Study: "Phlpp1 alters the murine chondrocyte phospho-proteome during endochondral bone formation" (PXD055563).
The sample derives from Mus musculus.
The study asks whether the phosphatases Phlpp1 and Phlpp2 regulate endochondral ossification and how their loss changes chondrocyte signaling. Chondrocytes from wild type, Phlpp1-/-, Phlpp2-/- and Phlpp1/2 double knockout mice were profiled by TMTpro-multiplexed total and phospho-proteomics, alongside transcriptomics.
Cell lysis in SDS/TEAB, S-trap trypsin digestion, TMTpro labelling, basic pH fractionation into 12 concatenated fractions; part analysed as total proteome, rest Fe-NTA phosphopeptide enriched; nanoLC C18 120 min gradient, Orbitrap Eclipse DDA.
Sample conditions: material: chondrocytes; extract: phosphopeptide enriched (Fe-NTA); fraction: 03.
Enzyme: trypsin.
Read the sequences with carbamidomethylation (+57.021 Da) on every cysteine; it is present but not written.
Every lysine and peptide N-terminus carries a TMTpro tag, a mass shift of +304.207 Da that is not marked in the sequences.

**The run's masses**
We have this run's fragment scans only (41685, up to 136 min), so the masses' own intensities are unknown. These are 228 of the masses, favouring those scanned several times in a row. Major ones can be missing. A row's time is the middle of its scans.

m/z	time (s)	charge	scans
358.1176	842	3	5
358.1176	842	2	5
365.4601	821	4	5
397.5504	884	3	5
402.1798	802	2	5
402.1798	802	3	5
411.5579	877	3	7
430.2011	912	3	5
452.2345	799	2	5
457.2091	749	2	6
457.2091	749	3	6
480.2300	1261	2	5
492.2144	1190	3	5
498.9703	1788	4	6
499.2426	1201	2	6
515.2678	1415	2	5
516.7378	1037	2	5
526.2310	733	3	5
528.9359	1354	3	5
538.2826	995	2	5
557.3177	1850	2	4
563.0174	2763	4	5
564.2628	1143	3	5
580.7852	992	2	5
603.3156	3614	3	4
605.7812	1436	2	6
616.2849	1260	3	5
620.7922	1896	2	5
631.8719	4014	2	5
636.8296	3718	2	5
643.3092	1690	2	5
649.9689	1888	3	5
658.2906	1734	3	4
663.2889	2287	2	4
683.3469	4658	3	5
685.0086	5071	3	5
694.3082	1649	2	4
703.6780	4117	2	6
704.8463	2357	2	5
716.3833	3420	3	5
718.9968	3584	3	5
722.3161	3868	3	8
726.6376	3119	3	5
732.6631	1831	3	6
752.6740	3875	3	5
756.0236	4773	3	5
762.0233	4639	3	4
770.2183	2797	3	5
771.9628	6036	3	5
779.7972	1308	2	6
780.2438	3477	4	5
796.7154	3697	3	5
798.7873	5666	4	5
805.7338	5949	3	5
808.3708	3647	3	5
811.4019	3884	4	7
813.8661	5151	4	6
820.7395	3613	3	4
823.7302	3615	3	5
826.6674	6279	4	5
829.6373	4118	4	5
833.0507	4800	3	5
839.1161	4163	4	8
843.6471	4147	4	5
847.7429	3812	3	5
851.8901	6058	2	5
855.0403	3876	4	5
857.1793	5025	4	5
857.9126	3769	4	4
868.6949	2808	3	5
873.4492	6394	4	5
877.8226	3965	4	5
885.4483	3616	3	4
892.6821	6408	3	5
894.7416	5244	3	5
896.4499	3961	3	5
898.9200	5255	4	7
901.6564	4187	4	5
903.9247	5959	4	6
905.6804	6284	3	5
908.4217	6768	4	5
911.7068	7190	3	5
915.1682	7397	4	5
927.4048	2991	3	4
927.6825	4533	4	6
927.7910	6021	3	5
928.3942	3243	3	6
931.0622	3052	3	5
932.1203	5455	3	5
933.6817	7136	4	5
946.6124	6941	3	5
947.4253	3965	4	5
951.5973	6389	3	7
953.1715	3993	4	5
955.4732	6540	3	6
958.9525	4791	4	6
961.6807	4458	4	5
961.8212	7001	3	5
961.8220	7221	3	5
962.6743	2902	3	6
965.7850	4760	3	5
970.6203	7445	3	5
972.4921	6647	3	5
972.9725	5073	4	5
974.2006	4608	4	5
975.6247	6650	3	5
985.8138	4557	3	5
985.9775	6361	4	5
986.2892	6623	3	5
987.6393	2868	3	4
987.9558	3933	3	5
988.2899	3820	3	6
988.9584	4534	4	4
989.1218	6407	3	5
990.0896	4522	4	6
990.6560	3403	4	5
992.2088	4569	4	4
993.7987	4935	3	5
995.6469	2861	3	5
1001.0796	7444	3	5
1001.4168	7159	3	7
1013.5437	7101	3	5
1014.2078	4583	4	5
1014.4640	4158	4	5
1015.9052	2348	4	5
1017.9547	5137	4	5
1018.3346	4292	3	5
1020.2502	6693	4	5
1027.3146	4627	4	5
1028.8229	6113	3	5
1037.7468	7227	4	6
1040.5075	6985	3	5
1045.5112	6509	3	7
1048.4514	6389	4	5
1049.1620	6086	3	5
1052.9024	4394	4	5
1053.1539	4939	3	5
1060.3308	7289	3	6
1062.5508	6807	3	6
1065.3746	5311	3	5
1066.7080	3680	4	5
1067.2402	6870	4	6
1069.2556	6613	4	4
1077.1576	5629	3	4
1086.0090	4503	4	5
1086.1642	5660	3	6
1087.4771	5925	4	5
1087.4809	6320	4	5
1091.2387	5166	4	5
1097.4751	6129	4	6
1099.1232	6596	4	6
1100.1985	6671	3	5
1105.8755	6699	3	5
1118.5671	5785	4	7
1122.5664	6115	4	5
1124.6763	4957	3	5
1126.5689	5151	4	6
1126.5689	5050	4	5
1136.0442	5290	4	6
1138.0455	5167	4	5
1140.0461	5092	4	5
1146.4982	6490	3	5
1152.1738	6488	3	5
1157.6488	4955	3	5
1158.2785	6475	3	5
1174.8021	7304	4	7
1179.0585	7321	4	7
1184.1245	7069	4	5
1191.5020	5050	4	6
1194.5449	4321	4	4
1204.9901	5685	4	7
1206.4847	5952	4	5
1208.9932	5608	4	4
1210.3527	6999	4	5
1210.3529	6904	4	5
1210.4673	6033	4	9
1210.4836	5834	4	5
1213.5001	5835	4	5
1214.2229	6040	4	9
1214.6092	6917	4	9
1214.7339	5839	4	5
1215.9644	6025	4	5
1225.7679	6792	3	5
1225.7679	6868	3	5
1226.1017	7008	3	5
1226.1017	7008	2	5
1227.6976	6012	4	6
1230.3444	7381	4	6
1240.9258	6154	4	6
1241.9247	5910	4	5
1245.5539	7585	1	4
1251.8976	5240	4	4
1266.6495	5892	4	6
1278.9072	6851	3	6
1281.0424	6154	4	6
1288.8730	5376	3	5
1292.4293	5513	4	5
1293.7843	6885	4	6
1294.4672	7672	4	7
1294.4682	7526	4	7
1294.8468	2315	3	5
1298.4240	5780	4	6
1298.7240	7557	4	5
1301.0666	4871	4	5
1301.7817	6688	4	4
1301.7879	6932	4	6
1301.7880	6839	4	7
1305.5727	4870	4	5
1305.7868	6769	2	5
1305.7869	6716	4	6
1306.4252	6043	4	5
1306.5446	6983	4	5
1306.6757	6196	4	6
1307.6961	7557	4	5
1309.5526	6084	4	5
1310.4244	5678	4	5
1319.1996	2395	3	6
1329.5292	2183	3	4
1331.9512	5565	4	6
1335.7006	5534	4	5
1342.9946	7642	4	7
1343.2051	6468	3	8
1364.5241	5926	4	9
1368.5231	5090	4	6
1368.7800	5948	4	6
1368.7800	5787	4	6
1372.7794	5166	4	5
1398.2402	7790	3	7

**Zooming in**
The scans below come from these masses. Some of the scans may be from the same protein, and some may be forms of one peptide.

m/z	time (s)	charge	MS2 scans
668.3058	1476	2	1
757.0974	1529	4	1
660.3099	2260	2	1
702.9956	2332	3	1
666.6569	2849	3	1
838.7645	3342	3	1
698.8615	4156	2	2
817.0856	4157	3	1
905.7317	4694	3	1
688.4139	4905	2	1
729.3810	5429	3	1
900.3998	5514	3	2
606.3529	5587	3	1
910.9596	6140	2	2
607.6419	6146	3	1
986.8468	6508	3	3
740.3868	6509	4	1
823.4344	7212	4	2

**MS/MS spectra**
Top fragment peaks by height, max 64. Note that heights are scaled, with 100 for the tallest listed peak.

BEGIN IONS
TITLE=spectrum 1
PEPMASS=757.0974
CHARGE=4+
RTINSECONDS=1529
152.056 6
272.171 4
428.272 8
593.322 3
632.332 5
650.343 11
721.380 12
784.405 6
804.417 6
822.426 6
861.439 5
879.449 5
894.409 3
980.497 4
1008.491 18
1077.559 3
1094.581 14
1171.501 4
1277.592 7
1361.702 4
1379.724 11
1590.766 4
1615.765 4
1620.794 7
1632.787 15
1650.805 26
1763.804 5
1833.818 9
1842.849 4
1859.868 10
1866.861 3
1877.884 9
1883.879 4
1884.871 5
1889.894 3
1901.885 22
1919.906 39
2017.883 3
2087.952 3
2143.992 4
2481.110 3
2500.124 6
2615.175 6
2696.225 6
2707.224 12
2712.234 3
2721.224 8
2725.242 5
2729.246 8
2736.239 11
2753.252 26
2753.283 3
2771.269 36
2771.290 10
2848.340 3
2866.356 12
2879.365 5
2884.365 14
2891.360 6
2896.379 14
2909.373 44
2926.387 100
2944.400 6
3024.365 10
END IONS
Peptide candidates:
* GGSSGATGEPGDSS[+79.9663]DREPGRPSGDRPR (uncertain, 60%)
* GGSSGATGEPGDS[+79.9663]SDREPGRPSGDRPR (uncertain, 40%)
Protein: Fibrosin (Fbrs, A0A1N9PTV1)
Ions assigned (best match):
- y2, 272.17
- y3, 428.27
- y7, 784.41
- y10, 1094.58
- y12, 1379.72
- y18, 2017.88
- b4, 593.32
- b5, 650.34
- b6, 721.38
- b7, 822.43
- b8, 879.45
- b9, 1008.49
- b12, 1277.59
- y9-NH3, 980.50
- y10-NH3, 1077.56
- y12-H2O, 1361.70
- y15-H3PO4, 1650.81
- y18-H3PO4, 1919.91
- b5-H2O, 632.33
- b7-H2O, 804.42
- b8-H2O, 861.44
- b17-H3PO4, 1833.82
- b20-H3PO4, 2143.99
- b24-H3PO4, 2500.12
- b26-H3PO4, 2753.28

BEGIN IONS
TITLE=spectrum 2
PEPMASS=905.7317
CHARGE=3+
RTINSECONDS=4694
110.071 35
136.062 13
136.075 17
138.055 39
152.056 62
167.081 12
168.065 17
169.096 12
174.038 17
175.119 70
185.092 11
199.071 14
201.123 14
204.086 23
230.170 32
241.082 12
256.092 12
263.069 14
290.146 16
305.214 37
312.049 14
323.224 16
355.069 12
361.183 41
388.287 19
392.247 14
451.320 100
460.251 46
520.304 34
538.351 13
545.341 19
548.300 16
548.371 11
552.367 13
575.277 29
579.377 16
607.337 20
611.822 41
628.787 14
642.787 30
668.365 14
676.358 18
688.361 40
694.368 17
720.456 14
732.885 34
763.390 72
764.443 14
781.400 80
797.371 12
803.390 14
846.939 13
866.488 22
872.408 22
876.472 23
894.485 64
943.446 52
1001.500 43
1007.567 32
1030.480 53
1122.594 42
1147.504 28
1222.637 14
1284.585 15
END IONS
Peptide candidates:
* SQSSSLLDM[+15.9949]GNM[+15.9949]SAS[+79.9663]DLDVADR (secure, 98%)
Protein: Exocyst complex component 1 (Exoc1, Q8R3S6)
Ions assigned:
- y1, 175.12
- y2, 290.15
- y3, 361.18
- y4, 460.25
- y5, 575.28
- y6, 688.36
- y7, 803.39
- b1, 392.25
- b2, 520.30
- b3, 607.34
- b4, 694.37
- b5, 781.40
- b6, 894.49
- b7, 1007.57
- b8, 1122.59
- y8-H3PO4, 872.41
- y9-H3PO4, 943.45
- y10-H3PO4, 1030.48
- b4-H2O, 676.36
- b5-H2O, 763.39
- b6-H2O, 876.47
- a6, 866.49
- internal-SL, 201.12
- internal-DM[+15.9949], 263.07
- intact tag, 305.21

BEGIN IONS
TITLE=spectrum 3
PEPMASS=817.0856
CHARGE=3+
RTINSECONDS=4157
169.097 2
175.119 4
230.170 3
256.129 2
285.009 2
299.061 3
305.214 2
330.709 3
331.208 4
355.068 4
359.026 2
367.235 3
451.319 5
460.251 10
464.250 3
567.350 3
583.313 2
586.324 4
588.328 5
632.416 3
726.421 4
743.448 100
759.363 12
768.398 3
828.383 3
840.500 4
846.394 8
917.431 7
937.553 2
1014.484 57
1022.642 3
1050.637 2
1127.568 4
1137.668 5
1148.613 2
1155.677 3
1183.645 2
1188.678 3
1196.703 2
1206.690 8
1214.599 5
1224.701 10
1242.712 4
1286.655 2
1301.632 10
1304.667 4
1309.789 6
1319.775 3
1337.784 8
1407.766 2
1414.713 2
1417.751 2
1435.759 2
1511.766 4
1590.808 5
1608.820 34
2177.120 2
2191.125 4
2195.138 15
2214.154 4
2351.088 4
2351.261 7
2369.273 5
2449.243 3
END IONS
Peptide candidates:
* RAQT[+79.9663]PPISSLPASPSDEVGR (secure, 99%)
Protein: HECT-type E3 ubiquitin transferase (Herc1, E9PZP8)
Ions assigned:
- y1, 175.12
- y3, 331.21
- y4, 460.25
- y7, 759.36
- y8, 846.39
- y9, 917.43
- y10, 1014.48
- y11, 1127.57
- y12, 1214.60
- y13, 1301.63
- y14, 1414.71
- y15, 1511.77
- y16, 1608.82
- b3²⁺, 330.71
- b7, 1148.61
- b10, 1435.76
- y8-H2O, 828.38
- y16-H2O, 1590.81
- b4-H3PO4, 743.45
- b5-H3PO4, 840.50
- b6-H3PO4, 937.55
- b7-H3PO4, 1050.64
- b8-H3PO4, 1137.67
- b9-H3PO4, 1224.70
- b9-H2O, 1304.67
- b10-H3PO4, 1337.78
- b10-H2O, 1417.75
- a3, 632.42
- a10, 1407.77
- p, 2449.24
- internal-PA, 169.10
- internal-PAS, 256.13
- intact tag, 305.21

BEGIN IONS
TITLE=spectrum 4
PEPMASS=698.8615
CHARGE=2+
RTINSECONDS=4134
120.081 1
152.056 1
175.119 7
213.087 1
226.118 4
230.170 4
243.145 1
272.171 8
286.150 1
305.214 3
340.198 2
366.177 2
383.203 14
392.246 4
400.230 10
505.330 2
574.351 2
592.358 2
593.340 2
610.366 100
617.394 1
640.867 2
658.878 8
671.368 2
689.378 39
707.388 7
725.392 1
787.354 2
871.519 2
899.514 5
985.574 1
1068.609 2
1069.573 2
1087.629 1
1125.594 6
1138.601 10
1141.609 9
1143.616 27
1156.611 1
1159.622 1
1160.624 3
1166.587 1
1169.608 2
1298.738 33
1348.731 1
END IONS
Peptide candidates:
* SLS[+79.9663]DPIPQR (secure, 99%)
Protein: Rho guanine nucleotide exchange factor 17 (Arhgef17, Q80U35)
Ions assigned:
- y1, 175.12
- y3, 400.23
- y5, 610.37
- y6, 725.39
- b1, 392.25
- b2, 505.33
- b4, 787.35
- y2-NH3, 286.15
- y3-NH3, 383.20
- y5-NH3, 593.34
- y6-H2O, 707.39
- b3-H3PO4, 574.35
- b4-H3PO4, 689.38
- b6-H3PO4, 899.51
- internal-DP, 213.09
- internal-PQ, 226.12
- intact tag, 305.21

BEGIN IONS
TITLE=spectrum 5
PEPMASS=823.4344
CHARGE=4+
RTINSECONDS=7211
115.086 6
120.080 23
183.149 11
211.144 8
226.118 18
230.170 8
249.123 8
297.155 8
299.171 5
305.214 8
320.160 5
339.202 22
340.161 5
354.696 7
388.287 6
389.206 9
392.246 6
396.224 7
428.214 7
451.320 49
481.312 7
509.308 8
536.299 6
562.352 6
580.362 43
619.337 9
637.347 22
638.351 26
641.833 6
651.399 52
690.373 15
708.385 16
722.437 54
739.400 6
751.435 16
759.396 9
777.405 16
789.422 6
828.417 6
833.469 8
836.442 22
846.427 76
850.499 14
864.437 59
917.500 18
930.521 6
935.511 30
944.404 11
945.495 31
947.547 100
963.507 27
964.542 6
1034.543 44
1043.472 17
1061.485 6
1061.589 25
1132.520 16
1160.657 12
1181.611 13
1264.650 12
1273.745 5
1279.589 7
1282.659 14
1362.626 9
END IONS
Peptide candidates:
* SSGTAS[+79.9663]SVAFTPLQGLEIVNPQAAEK (secure, 98%)
Protein: U4/U6 small nuclear ribonucleoprotein Prp31 (Prpf31, Q8CCF0)
Ions assigned:
- y1, 451.32
- y2, 580.36
- y3, 651.40
- y4, 722.44
- y5, 850.50
- y6, 947.55
- y7, 1061.59
- y8, 1160.66
- y9, 1273.75
- b1, 392.25
- b3, 536.30
- b4, 637.35
- b5, 708.39
- b8, 1061.49
- b9, 1132.52
- b10, 1279.59
- y2-H2O, 562.35
- y5-NH3, 833.47
- y6-NH3, 930.52
- b4-H2O, 619.34
- b5-H2O, 690.37
- b6-H3PO4, 777.41
- b7-H3PO4, 864.44
- b7-H2O, 944.40
- b8-H3PO4, 963.51
- b8-H2O, 1043.47
- b9-H3PO4, 1034.54
- b10-H3PO4, 1181.61
- b11-H3PO4, 1282.66
- b11-H2O, 1362.63
- internal-PL-CO, 183.15
- internal-PL, 211.14
- internal-PQ, 226.12
- internal-FT, 249.12
- internal-PQA, 297.16
- internal-LQG, 299.17
- internal-AFT, 320.16
- internal-PLQ, 339.20
- internal-NPQ, 340.16
- internal-PLQG, 396.22
- internal-QGLE, 428.21
- internal-PLQGL, 509.31
- internal-PLQGLE, 638.35
- imm(F), 120.08
- intact tag, 305.21

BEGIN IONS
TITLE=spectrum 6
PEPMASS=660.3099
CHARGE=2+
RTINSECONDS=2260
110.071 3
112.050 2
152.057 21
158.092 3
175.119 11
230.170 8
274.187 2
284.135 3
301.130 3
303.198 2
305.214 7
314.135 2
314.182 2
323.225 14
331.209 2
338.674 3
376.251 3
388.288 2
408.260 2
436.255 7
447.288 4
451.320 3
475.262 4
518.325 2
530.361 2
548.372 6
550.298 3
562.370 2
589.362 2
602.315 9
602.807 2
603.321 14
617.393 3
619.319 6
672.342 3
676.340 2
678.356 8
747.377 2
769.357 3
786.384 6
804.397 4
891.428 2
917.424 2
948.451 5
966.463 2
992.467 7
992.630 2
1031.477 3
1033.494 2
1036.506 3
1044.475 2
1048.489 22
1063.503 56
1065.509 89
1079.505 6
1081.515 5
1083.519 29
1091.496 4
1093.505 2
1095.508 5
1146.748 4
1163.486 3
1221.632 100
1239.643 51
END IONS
Peptide candidates:
* MNS[+79.9663]GAGSGVR (probable, 90%)
Protein: HECT-type E3 ubiquitin transferase (Herc1, E9PZP8)
Ions assigned:
- y1, 175.12
- y2, 274.19
- y3, 331.21
- y5, 475.26
- y7, 603.32
- b1, 436.26
- b2, 550.30
- y1-NH3, 158.09
- y3-NH3, 314.18
- y8-H3PO4, 672.34
- y9-H3PO4, 786.38
- b3-H3PO4, 619.32
- b4-H3PO4, 676.34
- b5-H3PO4, 747.38
- b6-H3PO4, 804.40
- b7-H3PO4, 891.43
- b8-H3PO4, 948.45
- a1, 408.26
- intact tag, 305.21

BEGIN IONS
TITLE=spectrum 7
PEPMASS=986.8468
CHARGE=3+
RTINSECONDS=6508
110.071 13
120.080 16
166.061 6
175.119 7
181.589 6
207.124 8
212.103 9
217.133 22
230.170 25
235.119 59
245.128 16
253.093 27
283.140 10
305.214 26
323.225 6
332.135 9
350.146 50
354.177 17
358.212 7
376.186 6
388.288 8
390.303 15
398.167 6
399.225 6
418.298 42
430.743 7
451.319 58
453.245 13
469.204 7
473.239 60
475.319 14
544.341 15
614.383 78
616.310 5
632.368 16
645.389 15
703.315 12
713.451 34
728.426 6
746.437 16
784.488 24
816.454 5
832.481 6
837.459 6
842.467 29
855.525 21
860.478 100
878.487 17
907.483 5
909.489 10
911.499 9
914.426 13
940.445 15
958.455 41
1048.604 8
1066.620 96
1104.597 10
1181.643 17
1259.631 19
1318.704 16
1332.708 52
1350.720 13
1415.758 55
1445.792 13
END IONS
Peptide candidates:
* IGS[+79.9663]TTNPFLDIPHDPNAAVYK (favoured, 80%)
* IGST[+79.9663]TNPFLDIPHDPNAAVYK (outside chance, 15%)
Protein: Pleckstrin and Sec7 domain containing 3 (Psd3, A0A1D5RMH7)
Ions assigned (best match):
- y1, 451.32
- y2, 614.38
- y3, 713.45
- y4, 784.49
- y5, 855.53
- y7, 1066.62
- y8, 1181.64
- y9, 1318.70
- y10, 1415.76
- b1, 418.30
- b2, 475.32
- b6, 958.46
- b3-H3PO4, 544.34
- b4-H3PO4, 645.39
- b5-H3PO4, 746.44
- b6-H3PO4, 860.48
- b6-H2O, 940.45
- b8-H3PO4, 1104.60
- b10-H3PO4, 1332.71
- b11-H3PO4, 1445.79
- a1, 390.30
- internal-PH-CO, 207.12
- internal-NP, 212.10
- internal-PF-CO, 217.13
- internal-PH, 235.12
- internal-PF, 245.13
- internal-HD, 253.09
- internal-PNA, 283.14
- internal-PHD, 350.15
- internal-PNAA, 354.18
- internal-PFL, 358.21
- internal-FLD, 376.19
- internal-DPNA, 398.17
- internal-PNAAV, 453.25
- internal-PFLD, 473.24
- internal-PNAAVY, 616.31
- imm(H), 110.07
- imm(F), 120.08
- intact tag, 305.21

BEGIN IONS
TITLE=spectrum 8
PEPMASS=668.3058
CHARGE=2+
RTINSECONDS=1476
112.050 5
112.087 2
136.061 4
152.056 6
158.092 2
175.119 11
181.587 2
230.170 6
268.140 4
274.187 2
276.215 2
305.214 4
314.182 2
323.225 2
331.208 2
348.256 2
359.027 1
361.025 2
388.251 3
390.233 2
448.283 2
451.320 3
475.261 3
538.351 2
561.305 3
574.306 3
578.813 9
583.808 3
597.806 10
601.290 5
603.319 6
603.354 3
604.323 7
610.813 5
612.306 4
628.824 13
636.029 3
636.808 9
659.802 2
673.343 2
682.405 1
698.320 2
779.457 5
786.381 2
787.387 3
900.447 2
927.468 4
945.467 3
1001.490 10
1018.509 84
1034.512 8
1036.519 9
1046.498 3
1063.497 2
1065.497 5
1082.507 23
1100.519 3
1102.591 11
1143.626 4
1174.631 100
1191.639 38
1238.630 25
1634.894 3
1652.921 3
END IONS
Relative to scan 6, this peptide measures about 15.99 Da heavier. Shared peaks include scan 6's y1, y2, y3, y5 and y7.
Peptide candidates:
* M[+15.9949]NS[+79.9663]GAGSGVR (probable, 90%)
Protein: HECT-type E3 ubiquitin transferase (Herc1, E9PZP8)
Ions assigned:
- y1, 175.12
- y2, 274.19
- y3, 331.21
- y5, 475.26
- y7, 603.32
- y1-NH3, 158.09
- y3-NH3, 314.18
- y9-H3PO4, 786.38
- imm(R-NH3), 112.09
- intact tag, 305.21

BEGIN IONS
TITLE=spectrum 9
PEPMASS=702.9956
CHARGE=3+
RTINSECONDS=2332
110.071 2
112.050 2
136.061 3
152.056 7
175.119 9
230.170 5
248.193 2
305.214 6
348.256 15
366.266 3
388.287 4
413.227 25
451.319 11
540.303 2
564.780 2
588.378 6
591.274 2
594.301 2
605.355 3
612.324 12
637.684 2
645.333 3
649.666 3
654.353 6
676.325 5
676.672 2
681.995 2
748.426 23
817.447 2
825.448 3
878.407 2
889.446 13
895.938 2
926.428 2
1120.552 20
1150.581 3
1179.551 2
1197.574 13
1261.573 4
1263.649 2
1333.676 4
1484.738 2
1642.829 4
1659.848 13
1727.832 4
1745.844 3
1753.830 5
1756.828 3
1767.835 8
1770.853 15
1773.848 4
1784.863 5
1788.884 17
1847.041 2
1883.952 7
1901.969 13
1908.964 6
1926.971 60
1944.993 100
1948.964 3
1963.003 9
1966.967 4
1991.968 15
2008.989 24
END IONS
Peptide candidates:
* ARTDS[+79.9663]TSDGRPAWM[+15.9949]R (uncertain, 40%)
* ARTDSTS[+79.9663]DGRPAWM[+15.9949]R (outside chance, 30%)
* ARTDST[+79.9663]SDGRPAWM[+15.9949]R (outside chance, 15%)
Protein: Cytoplasmic dynein 1 heavy chain 1 (Dync1h1, Q9JHU4)
Ions assigned (best match):
- y1, 175.12
- y5, 676.33
- y7, 889.45
- b4, 748.43
- y5-CH4SO, 612.32
- y7-CH4SO, 825.45
- y11-H3PO4, 1261.57
- b5-H3PO4, 817.45
- b8-H3PO4, 1120.55
- b10-H3PO4, 1333.68
- b13-H2O, 1767.84
- a1, 348.26
- intact tag, 305.21

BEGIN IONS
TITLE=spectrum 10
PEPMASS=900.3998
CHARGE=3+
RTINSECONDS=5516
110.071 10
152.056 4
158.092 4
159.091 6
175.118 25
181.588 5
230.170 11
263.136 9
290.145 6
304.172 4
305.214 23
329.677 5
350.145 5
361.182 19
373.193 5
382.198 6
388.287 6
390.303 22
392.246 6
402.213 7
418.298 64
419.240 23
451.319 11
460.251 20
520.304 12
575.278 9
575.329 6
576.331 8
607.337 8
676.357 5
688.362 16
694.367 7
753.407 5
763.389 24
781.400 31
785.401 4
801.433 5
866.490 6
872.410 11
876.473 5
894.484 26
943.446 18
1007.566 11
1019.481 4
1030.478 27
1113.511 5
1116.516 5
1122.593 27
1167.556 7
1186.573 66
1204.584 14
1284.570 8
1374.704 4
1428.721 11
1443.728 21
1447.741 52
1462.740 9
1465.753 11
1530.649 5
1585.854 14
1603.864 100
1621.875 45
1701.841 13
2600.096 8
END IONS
Against scan 2, this peptide measures about 16.00 Da lighter. Recurring here: scan 2's b7, b8, y1, y2, y3, y4, y5 and y6.
Peptide candidates:
* SQSSSLLDMGNM[+15.9949]SAS[+79.9663]DLDVADR (probable, 95%)
Protein: Exocyst complex component 1 (Exoc1, Q8R3S6)
Ions assigned:
- y1, 175.12
- y2, 290.15
- y3, 361.18
- y4, 460.25
- y5, 575.28
- y6, 688.36
- b1, 392.25
- b2, 520.30
- b3, 607.34
- b4, 694.37
- b5, 781.40
- b6, 894.48
- b7, 1007.57
- b8, 1122.59
- y1-NH3, 158.09
- y8-H3PO4, 872.41
- y9-H3PO4, 943.45
- y10-H3PO4, 1030.48
- b4-H2O, 676.36
- b5-H2O, 763.39
- b6-H2O, 876.47
- a5, 753.41
- a6, 866.49
- intact tag, 305.21

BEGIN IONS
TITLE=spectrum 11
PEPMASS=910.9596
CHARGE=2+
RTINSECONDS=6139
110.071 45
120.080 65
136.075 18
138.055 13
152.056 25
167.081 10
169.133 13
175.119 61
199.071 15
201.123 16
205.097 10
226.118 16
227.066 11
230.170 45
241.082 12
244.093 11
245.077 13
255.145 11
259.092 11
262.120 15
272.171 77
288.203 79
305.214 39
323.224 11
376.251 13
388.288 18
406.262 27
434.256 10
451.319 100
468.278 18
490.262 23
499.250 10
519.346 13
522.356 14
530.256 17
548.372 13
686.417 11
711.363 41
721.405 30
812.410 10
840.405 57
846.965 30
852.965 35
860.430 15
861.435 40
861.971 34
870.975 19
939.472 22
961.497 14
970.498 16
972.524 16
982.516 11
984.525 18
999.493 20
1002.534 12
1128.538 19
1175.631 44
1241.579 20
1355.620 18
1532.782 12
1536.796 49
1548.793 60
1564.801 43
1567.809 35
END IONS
Peptide candidates:
* TLSDFNSLISS[+79.9663]PR (favoured, 75%)
* TLSDFNS[+79.9663]LISSPR (outside chance, 15%)
* TLSDFNSLIS[+79.9663]SPR (outside chance, 10%)
Protein: Tubby-related protein 4 (Tulp4, Q9JIL5)
Ions assigned (best match):
- y1, 175.12
- y2, 272.17
- b1, 406.26
- b2, 519.35
- b4, 721.41
- b6, 982.52
- y2-NH3, 255.15
- y9-H3PO4, 1002.53
- p-H3PO4²⁺, 861.97
- imm(F), 120.08
- intact tag, 305.21

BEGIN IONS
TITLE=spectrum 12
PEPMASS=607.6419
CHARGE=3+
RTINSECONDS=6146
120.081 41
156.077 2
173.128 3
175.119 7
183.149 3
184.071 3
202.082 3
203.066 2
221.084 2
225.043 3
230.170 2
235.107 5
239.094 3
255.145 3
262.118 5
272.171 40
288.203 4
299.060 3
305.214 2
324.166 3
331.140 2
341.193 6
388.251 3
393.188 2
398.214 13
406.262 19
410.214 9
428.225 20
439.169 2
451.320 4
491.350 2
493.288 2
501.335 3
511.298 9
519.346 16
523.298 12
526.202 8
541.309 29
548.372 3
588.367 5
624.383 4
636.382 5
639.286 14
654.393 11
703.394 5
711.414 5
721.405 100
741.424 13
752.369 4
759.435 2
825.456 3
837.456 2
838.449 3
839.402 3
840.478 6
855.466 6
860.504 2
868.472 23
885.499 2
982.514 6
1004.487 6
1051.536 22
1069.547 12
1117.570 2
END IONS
Peptide candidates:
* TLSDFNSLISS[+79.9663]PR (secure, 99%)
Protein: Tubby-related protein 4 (Tulp4, Q9JIL5)
Ions assigned:
- y1, 175.12
- y2, 272.17
- y3, 439.17
- y4, 526.20
- y5, 639.29
- y6, 752.37
- y7, 839.40
- b1, 406.26
- b2, 519.35
- b4, 721.41
- b5, 868.47
- b6, 982.51
- b7, 1069.55
- y2-NH3, 255.15
- y3-H3PO4, 341.19
- y4-H3PO4, 428.23
- y5-H3PO4, 541.31
- y6-H3PO4, 654.39
- y7-H3PO4, 741.42
- y8-H3PO4, 855.47
- y10-H3PO4, 1117.57
- b2-H2O, 501.34
- b3-H2O, 588.37
- b4-H2O, 703.39
- b7-H2O, 1051.54
- a2, 491.35
- a5, 840.48
- internal-NS-H2O, 184.07
- internal-NS, 202.08
- internal-SD, 203.07
- internal-FN, 262.12
- imm(F), 120.08
- intact tag, 305.21

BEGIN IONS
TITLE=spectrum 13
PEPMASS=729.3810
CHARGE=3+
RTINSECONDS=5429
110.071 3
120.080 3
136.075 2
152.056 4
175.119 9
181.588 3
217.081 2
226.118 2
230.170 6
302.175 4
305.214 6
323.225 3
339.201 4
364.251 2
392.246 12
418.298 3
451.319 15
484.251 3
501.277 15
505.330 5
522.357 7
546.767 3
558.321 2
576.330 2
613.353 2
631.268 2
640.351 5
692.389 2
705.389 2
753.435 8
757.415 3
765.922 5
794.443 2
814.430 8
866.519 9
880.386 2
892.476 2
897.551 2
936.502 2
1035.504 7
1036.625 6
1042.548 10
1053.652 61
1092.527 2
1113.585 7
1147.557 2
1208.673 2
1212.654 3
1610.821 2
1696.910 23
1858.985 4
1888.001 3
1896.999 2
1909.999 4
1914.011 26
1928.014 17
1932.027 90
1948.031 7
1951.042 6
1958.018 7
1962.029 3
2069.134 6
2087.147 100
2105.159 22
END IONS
Peptide candidates:
* SPS[+79.9663]FGTGDGLLLRPQTR (probable, 95%)
Protein: Rho guanine nucleotide exchange factor 17 (Arhgef17, Q80U35)
Ions assigned:
- y1, 175.12
- y4, 501.28
- y9, 1053.65
- y11²⁺, 613.35
- y13²⁺, 692.39
- y14²⁺, 765.92
- b1, 392.25
- y4-NH3, 484.25
- y5-NH3, 640.35
- y6-NH3, 753.44
- y7-NH3, 866.52
- y9-NH3, 1036.63
- y10-NH3²⁺, 576.33
- y11-NH3, 1208.67
- y14-NH3²⁺, 757.42
- y16-H3PO4, 1696.91
- b3-H3PO4, 558.32
- b4-H3PO4, 705.39
- b8-H3PO4, 1035.50
- b9-H3PO4, 1092.53
- b13-H3PO4²⁺, 794.44
- a1, 364.25
- imm(F), 120.08
- intact tag, 305.21

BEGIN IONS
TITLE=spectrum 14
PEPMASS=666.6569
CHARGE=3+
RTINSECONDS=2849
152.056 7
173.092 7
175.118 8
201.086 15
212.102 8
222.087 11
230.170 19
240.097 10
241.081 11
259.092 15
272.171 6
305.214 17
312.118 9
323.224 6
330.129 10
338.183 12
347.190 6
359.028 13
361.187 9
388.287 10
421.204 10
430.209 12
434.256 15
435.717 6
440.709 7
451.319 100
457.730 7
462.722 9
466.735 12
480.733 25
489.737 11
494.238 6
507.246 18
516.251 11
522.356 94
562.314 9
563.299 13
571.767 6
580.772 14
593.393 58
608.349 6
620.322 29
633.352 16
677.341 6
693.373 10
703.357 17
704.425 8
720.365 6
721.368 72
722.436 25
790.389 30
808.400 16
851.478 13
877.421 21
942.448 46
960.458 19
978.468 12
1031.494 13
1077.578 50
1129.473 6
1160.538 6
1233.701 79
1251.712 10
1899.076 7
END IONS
Peptide candidates:
* EEGTSS[+79.9663]TAEEAAK (favoured, 80%)
* EEGTSST[+79.9663]AEEAAK (outside chance, 15%)
Protein: Methionine aminopeptidase 2 (Metap2, O08663)
Ions assigned (best match):
- y1, 451.32
- y2, 522.36
- y3, 593.39
- y4, 722.44
- y5, 851.48
- b1, 434.26
- b2, 563.30
- b3, 620.32
- b4, 721.37
- b5, 808.40
- y4-H2O, 704.43
- b4-H2O, 703.36
- b5-H2O, 790.39
- b6-H3PO4, 877.42
- b7-H3PO4, 978.47
- b8-H2O, 1129.47
- a4, 693.37
- internal-TA, 173.09
- internal-AE, 201.09
- internal-EE-H2O, 241.08
- internal-EE, 259.09
- internal-AEE-H2O, 312.12
- internal-AEE, 330.13
- intact tag, 305.21

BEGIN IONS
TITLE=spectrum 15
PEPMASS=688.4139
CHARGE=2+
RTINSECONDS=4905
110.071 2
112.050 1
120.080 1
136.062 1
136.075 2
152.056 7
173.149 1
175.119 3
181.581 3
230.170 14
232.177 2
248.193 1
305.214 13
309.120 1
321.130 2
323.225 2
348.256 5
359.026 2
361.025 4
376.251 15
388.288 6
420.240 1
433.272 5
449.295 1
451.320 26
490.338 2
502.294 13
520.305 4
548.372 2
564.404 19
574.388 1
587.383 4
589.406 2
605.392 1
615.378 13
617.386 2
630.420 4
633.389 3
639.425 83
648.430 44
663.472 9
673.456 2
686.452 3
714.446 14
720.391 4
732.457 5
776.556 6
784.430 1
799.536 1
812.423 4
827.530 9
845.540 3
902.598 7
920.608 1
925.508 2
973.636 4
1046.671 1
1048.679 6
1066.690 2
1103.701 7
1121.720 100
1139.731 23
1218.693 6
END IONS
Peptide candidates:
* AGS[+79.9663]IVLK (secure, 99%)
Protein: Actin-related protein 2/3 complex subunit 5 (Arpc5, Q9CPW4)
Ions assigned:
- y1, 451.32
- y2, 564.40
- y3, 663.47
- y4, 776.56
- b1, 376.25
- b2, 433.27
- b5, 812.42
- b6, 925.51
- y6-H3PO4, 902.60
- b3-H3PO4, 502.29
- b4-H3PO4, 615.38
- b5-H3PO4, 714.45
- b6-H3PO4, 827.53
- a1, 348.26
- a5, 784.43
- p-H3PO4²⁺, 639.43
- intact tag, 305.21

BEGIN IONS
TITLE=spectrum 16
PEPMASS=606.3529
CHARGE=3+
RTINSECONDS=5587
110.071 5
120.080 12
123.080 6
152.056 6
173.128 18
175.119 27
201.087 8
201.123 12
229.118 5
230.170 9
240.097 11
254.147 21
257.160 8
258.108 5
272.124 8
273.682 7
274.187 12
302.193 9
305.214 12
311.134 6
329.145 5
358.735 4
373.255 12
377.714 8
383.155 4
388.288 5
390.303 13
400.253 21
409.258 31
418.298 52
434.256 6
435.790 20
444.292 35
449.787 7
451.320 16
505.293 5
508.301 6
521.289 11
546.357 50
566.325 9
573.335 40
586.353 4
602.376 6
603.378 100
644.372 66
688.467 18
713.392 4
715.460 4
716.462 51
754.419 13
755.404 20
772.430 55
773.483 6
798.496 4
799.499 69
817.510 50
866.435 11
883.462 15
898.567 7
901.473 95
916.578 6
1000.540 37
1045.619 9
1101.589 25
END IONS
Peptide candidates:
* IQGLTVEQAEAVVR (secure, 99%)
Protein: Cytoplasmic dynein 1 heavy chain 1 (Dync1h1, Q9JHU4)
Ions assigned:
- y1, 175.12
- y2, 274.19
- y3, 373.26
- y4, 444.29
- y5, 573.34
- y6, 644.37
- y7, 772.43
- y8, 901.47
- y9, 1000.54
- y10, 1101.59
- b1, 418.30
- b2, 546.36
- b3, 603.38
- b4, 716.46
- b5, 817.51
- b6, 916.58
- b7, 1045.62
- y2-NH3, 257.16
- y7-H2O, 754.42
- y7-NH3, 755.40
- y7-H2O²⁺, 377.71
- y8-H2O, 883.46
- b3-NH3, 586.35
- b5-H2O, 799.50
- b6-H2O, 898.57
- a1, 390.30
- a4, 688.47
- internal-TV-CO, 173.13
- internal-AE, 201.09
- internal-TV, 201.12
- internal-VE, 229.12
- internal-EQ-H2O, 240.10
- internal-EQ, 258.11
- internal-AEA, 272.12
- internal-EQA-H2O, 311.13
- internal-EQA, 329.15
- intact tag, 305.21

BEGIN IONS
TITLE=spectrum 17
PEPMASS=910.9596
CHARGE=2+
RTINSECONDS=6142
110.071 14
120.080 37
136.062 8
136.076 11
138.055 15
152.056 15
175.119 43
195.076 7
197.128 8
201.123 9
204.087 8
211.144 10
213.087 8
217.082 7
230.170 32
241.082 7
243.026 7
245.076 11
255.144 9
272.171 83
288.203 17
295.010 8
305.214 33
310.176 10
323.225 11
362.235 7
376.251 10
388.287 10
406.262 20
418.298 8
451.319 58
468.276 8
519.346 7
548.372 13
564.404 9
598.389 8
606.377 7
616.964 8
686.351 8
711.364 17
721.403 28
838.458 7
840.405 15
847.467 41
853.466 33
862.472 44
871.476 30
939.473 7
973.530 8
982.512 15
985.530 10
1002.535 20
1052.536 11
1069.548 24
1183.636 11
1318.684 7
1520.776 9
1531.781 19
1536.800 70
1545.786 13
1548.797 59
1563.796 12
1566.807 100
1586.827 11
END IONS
The same neutral mass as scan 12, at another charge and at about the same time. Shared peaks include scan 12's b1, b2, b4, b6, b7, y1 and y2.
Peptide candidates:
* TLSDFNSLISS[+79.9663]PR (probable, 85%)
* TLSDFNSLIS[+79.9663]SPR (outside chance, 10%)
Protein: Tubby-related protein 4 (Tulp4, Q9JIL5)
Ions assigned (best match):
- y1, 175.12
- y2, 272.17
- b1, 406.26
- b2, 519.35
- b3, 606.38
- b4, 721.40
- b6, 982.51
- b7, 1069.55
- y2-NH3, 255.14
- y9-H3PO4, 1002.54
- imm(F), 120.08
- intact tag, 305.21

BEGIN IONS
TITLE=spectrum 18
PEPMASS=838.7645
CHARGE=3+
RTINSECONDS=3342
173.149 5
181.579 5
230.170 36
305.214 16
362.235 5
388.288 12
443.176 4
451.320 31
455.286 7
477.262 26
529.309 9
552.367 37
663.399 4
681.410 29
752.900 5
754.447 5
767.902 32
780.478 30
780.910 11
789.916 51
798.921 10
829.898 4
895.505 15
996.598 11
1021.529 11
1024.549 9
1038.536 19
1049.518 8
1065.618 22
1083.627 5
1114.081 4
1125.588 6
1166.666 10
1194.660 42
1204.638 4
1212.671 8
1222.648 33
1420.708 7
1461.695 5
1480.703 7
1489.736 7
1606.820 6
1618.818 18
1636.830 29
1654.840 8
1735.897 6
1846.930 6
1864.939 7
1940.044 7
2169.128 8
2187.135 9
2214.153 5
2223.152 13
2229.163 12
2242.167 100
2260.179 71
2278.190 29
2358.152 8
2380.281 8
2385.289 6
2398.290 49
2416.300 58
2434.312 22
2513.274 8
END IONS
Peptide candidates:
* GDKSS[+79.9663]EPTEDVETK (uncertain, 60%)
* GDKSSEPT[+79.9663]EDVETK (outside chance, 35%)
Protein: Trans-Golgi network integral membrane protein 1 (Tgoln1, Q62313) (or a close relative)
Ions assigned (best match):
- y1, 451.32
- y2, 552.37
- y3, 681.41
- y4, 780.48
- y5, 895.51
- y6, 1024.55
- y7, 1125.59
- y8, 1222.65
- b1, 362.24
- b2, 477.26
- b3²⁺, 455.29
- b4, 996.60
- y3-H2O, 663.40
- y8-H2O, 1204.64
- y10-H3PO4, 1420.71
- y12-H3PO4, 1940.04
- b5-H3PO4, 1065.62
- b6-H3PO4, 1194.66
- b10-H3PO4, 1636.83
- b11-H3PO4, 1735.90
- b12-H3PO4, 1864.94
- internal-PTED, 443.18
- intact tag, 305.21

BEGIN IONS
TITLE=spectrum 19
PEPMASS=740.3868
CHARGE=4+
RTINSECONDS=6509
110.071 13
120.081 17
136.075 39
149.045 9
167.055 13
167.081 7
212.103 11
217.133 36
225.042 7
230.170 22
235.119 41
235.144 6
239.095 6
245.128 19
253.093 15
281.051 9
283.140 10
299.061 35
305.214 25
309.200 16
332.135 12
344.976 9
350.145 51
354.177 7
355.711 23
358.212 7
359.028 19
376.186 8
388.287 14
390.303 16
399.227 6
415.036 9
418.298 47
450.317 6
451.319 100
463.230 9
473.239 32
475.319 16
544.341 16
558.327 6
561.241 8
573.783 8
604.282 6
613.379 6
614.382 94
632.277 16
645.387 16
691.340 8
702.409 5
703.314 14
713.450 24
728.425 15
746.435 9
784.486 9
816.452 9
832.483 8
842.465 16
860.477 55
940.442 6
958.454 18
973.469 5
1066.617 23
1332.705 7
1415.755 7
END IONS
Peptide candidates:
* IGS[+79.9663]TTNPFLDIPHDPNAAVYK (probable, 85%)
* IGST[+79.9663]TNPFLDIPHDPNAAVYK (outside chance, 10%)
Protein: Pleckstrin and Sec7 domain containing 3 (Psd3, A0A1D5RMH7)
Ions assigned (best match):
- y1, 451.32
- y2, 614.38
- y3, 713.45
- y4, 784.49
- y7, 1066.62
- y10, 1415.76
- b1, 418.30
- b2, 475.32
- b6, 958.45
- b3-H3PO4, 544.34
- b4-H3PO4, 645.39
- b5-H3PO4, 746.44
- b6-H3PO4, 860.48
- b6-H2O, 940.44
- b10-H3PO4, 1332.71
- a1, 390.30
- internal-NP, 212.10
- internal-PF-CO, 217.13
- internal-PH, 235.12
- internal-PF, 245.13
- internal-HD, 253.09
- internal-PNA, 283.14
- internal-PHD, 350.15
- internal-PNAA, 354.18
- internal-PFL, 358.21
- internal-FLD, 376.19
- internal-DIPH, 463.23
- internal-PFLD, 473.24
- internal-PHDPN, 561.24
- internal-PHDPNA, 632.28
- imm(H), 110.07
- imm(F), 120.08
- imm(Y), 136.08
- intact tag, 305.21

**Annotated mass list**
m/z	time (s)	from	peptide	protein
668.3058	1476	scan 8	M[+15.9949]NS[+79.9663]GAGSGVR	Herc1
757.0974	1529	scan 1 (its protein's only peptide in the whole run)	GGSSGATGEPGDSS[+79.9663]DREPGRPSGDRPR (site uncertain)	Fbrs (rests on one peptide)
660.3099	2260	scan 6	MNS[+79.9663]GAGSGVR	Herc1
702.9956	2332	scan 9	ARTDS[+79.9663]TSDGRPAWM[+15.9949]R (site uncertain)	Dync1h1
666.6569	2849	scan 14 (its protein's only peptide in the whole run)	EEGTSS[+79.9663]TAEEAAK (site uncertain)	Metap2 (rests on one peptide)
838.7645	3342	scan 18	GDKSS[+79.9663]EPTEDVETK (site uncertain)	Tgoln1 (or a close relative)
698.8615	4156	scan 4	SLS[+79.9663]DPIPQR	Arhgef17
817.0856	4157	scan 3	RAQT[+79.9663]PPISSLPASPSDEVGR	Herc1
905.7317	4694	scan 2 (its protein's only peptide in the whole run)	SQSSSLLDM[+15.9949]GNM[+15.9949]SAS[+79.9663]DLDVADR	Exoc1 (rests on one peptide)
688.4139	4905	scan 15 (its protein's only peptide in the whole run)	AGS[+79.9663]IVLK	Arpc5 (rests on one peptide)
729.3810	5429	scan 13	SPS[+79.9663]FGTGDGLLLRPQTR	Arhgef17
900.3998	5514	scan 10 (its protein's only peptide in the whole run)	SQSSSLLDMGNM[+15.9949]SAS[+79.9663]DLDVADR	Exoc1 (rests on one peptide)
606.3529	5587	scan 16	IQGLTVEQAEAVVR	Dync1h1
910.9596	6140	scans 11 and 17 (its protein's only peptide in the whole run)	TLSDFNSLISS[+79.9663]PR (site uncertain)	Tulp4 (rests on one peptide)
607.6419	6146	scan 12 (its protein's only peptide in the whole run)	TLSDFNSLISS[+79.9663]PR	Tulp4 (rests on one peptide)
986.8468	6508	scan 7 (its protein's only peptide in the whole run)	IGS[+79.9663]TTNPFLDIPHDPNAAVYK (site uncertain)	Psd3 (rests on one peptide)
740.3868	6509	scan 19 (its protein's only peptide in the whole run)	IGS[+79.9663]TTNPFLDIPHDPNAAVYK (site uncertain)	Psd3 (rests on one peptide)
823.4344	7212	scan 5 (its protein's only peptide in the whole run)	SSGTAS[+79.9663]SVAFTPLQGLEIVNPQAAEK	Prpf31 (rests on one peptide)

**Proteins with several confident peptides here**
- Scans 3, 6 and 8: 2 peptides of HECT-type E3 ubiquitin transferase (Herc1, E9PZP8). These scans cover residues 1404-1413 and 2696-2715 of its 4859 residues.
- Scans 4 and 13: 2 peptides of Rho guanine nucleotide exchange factor 17 (Arhgef17, Q80U35). These scans cover residues 412-428 and 726-734 of its 2057 residues.
- Scans 9 and 16: 2 peptides of Cytoplasmic dynein 1 heavy chain 1 (Dync1h1, Q9JHU4). These scans cover residues 3922-3935 and 4362-4376 of its 4644 residues.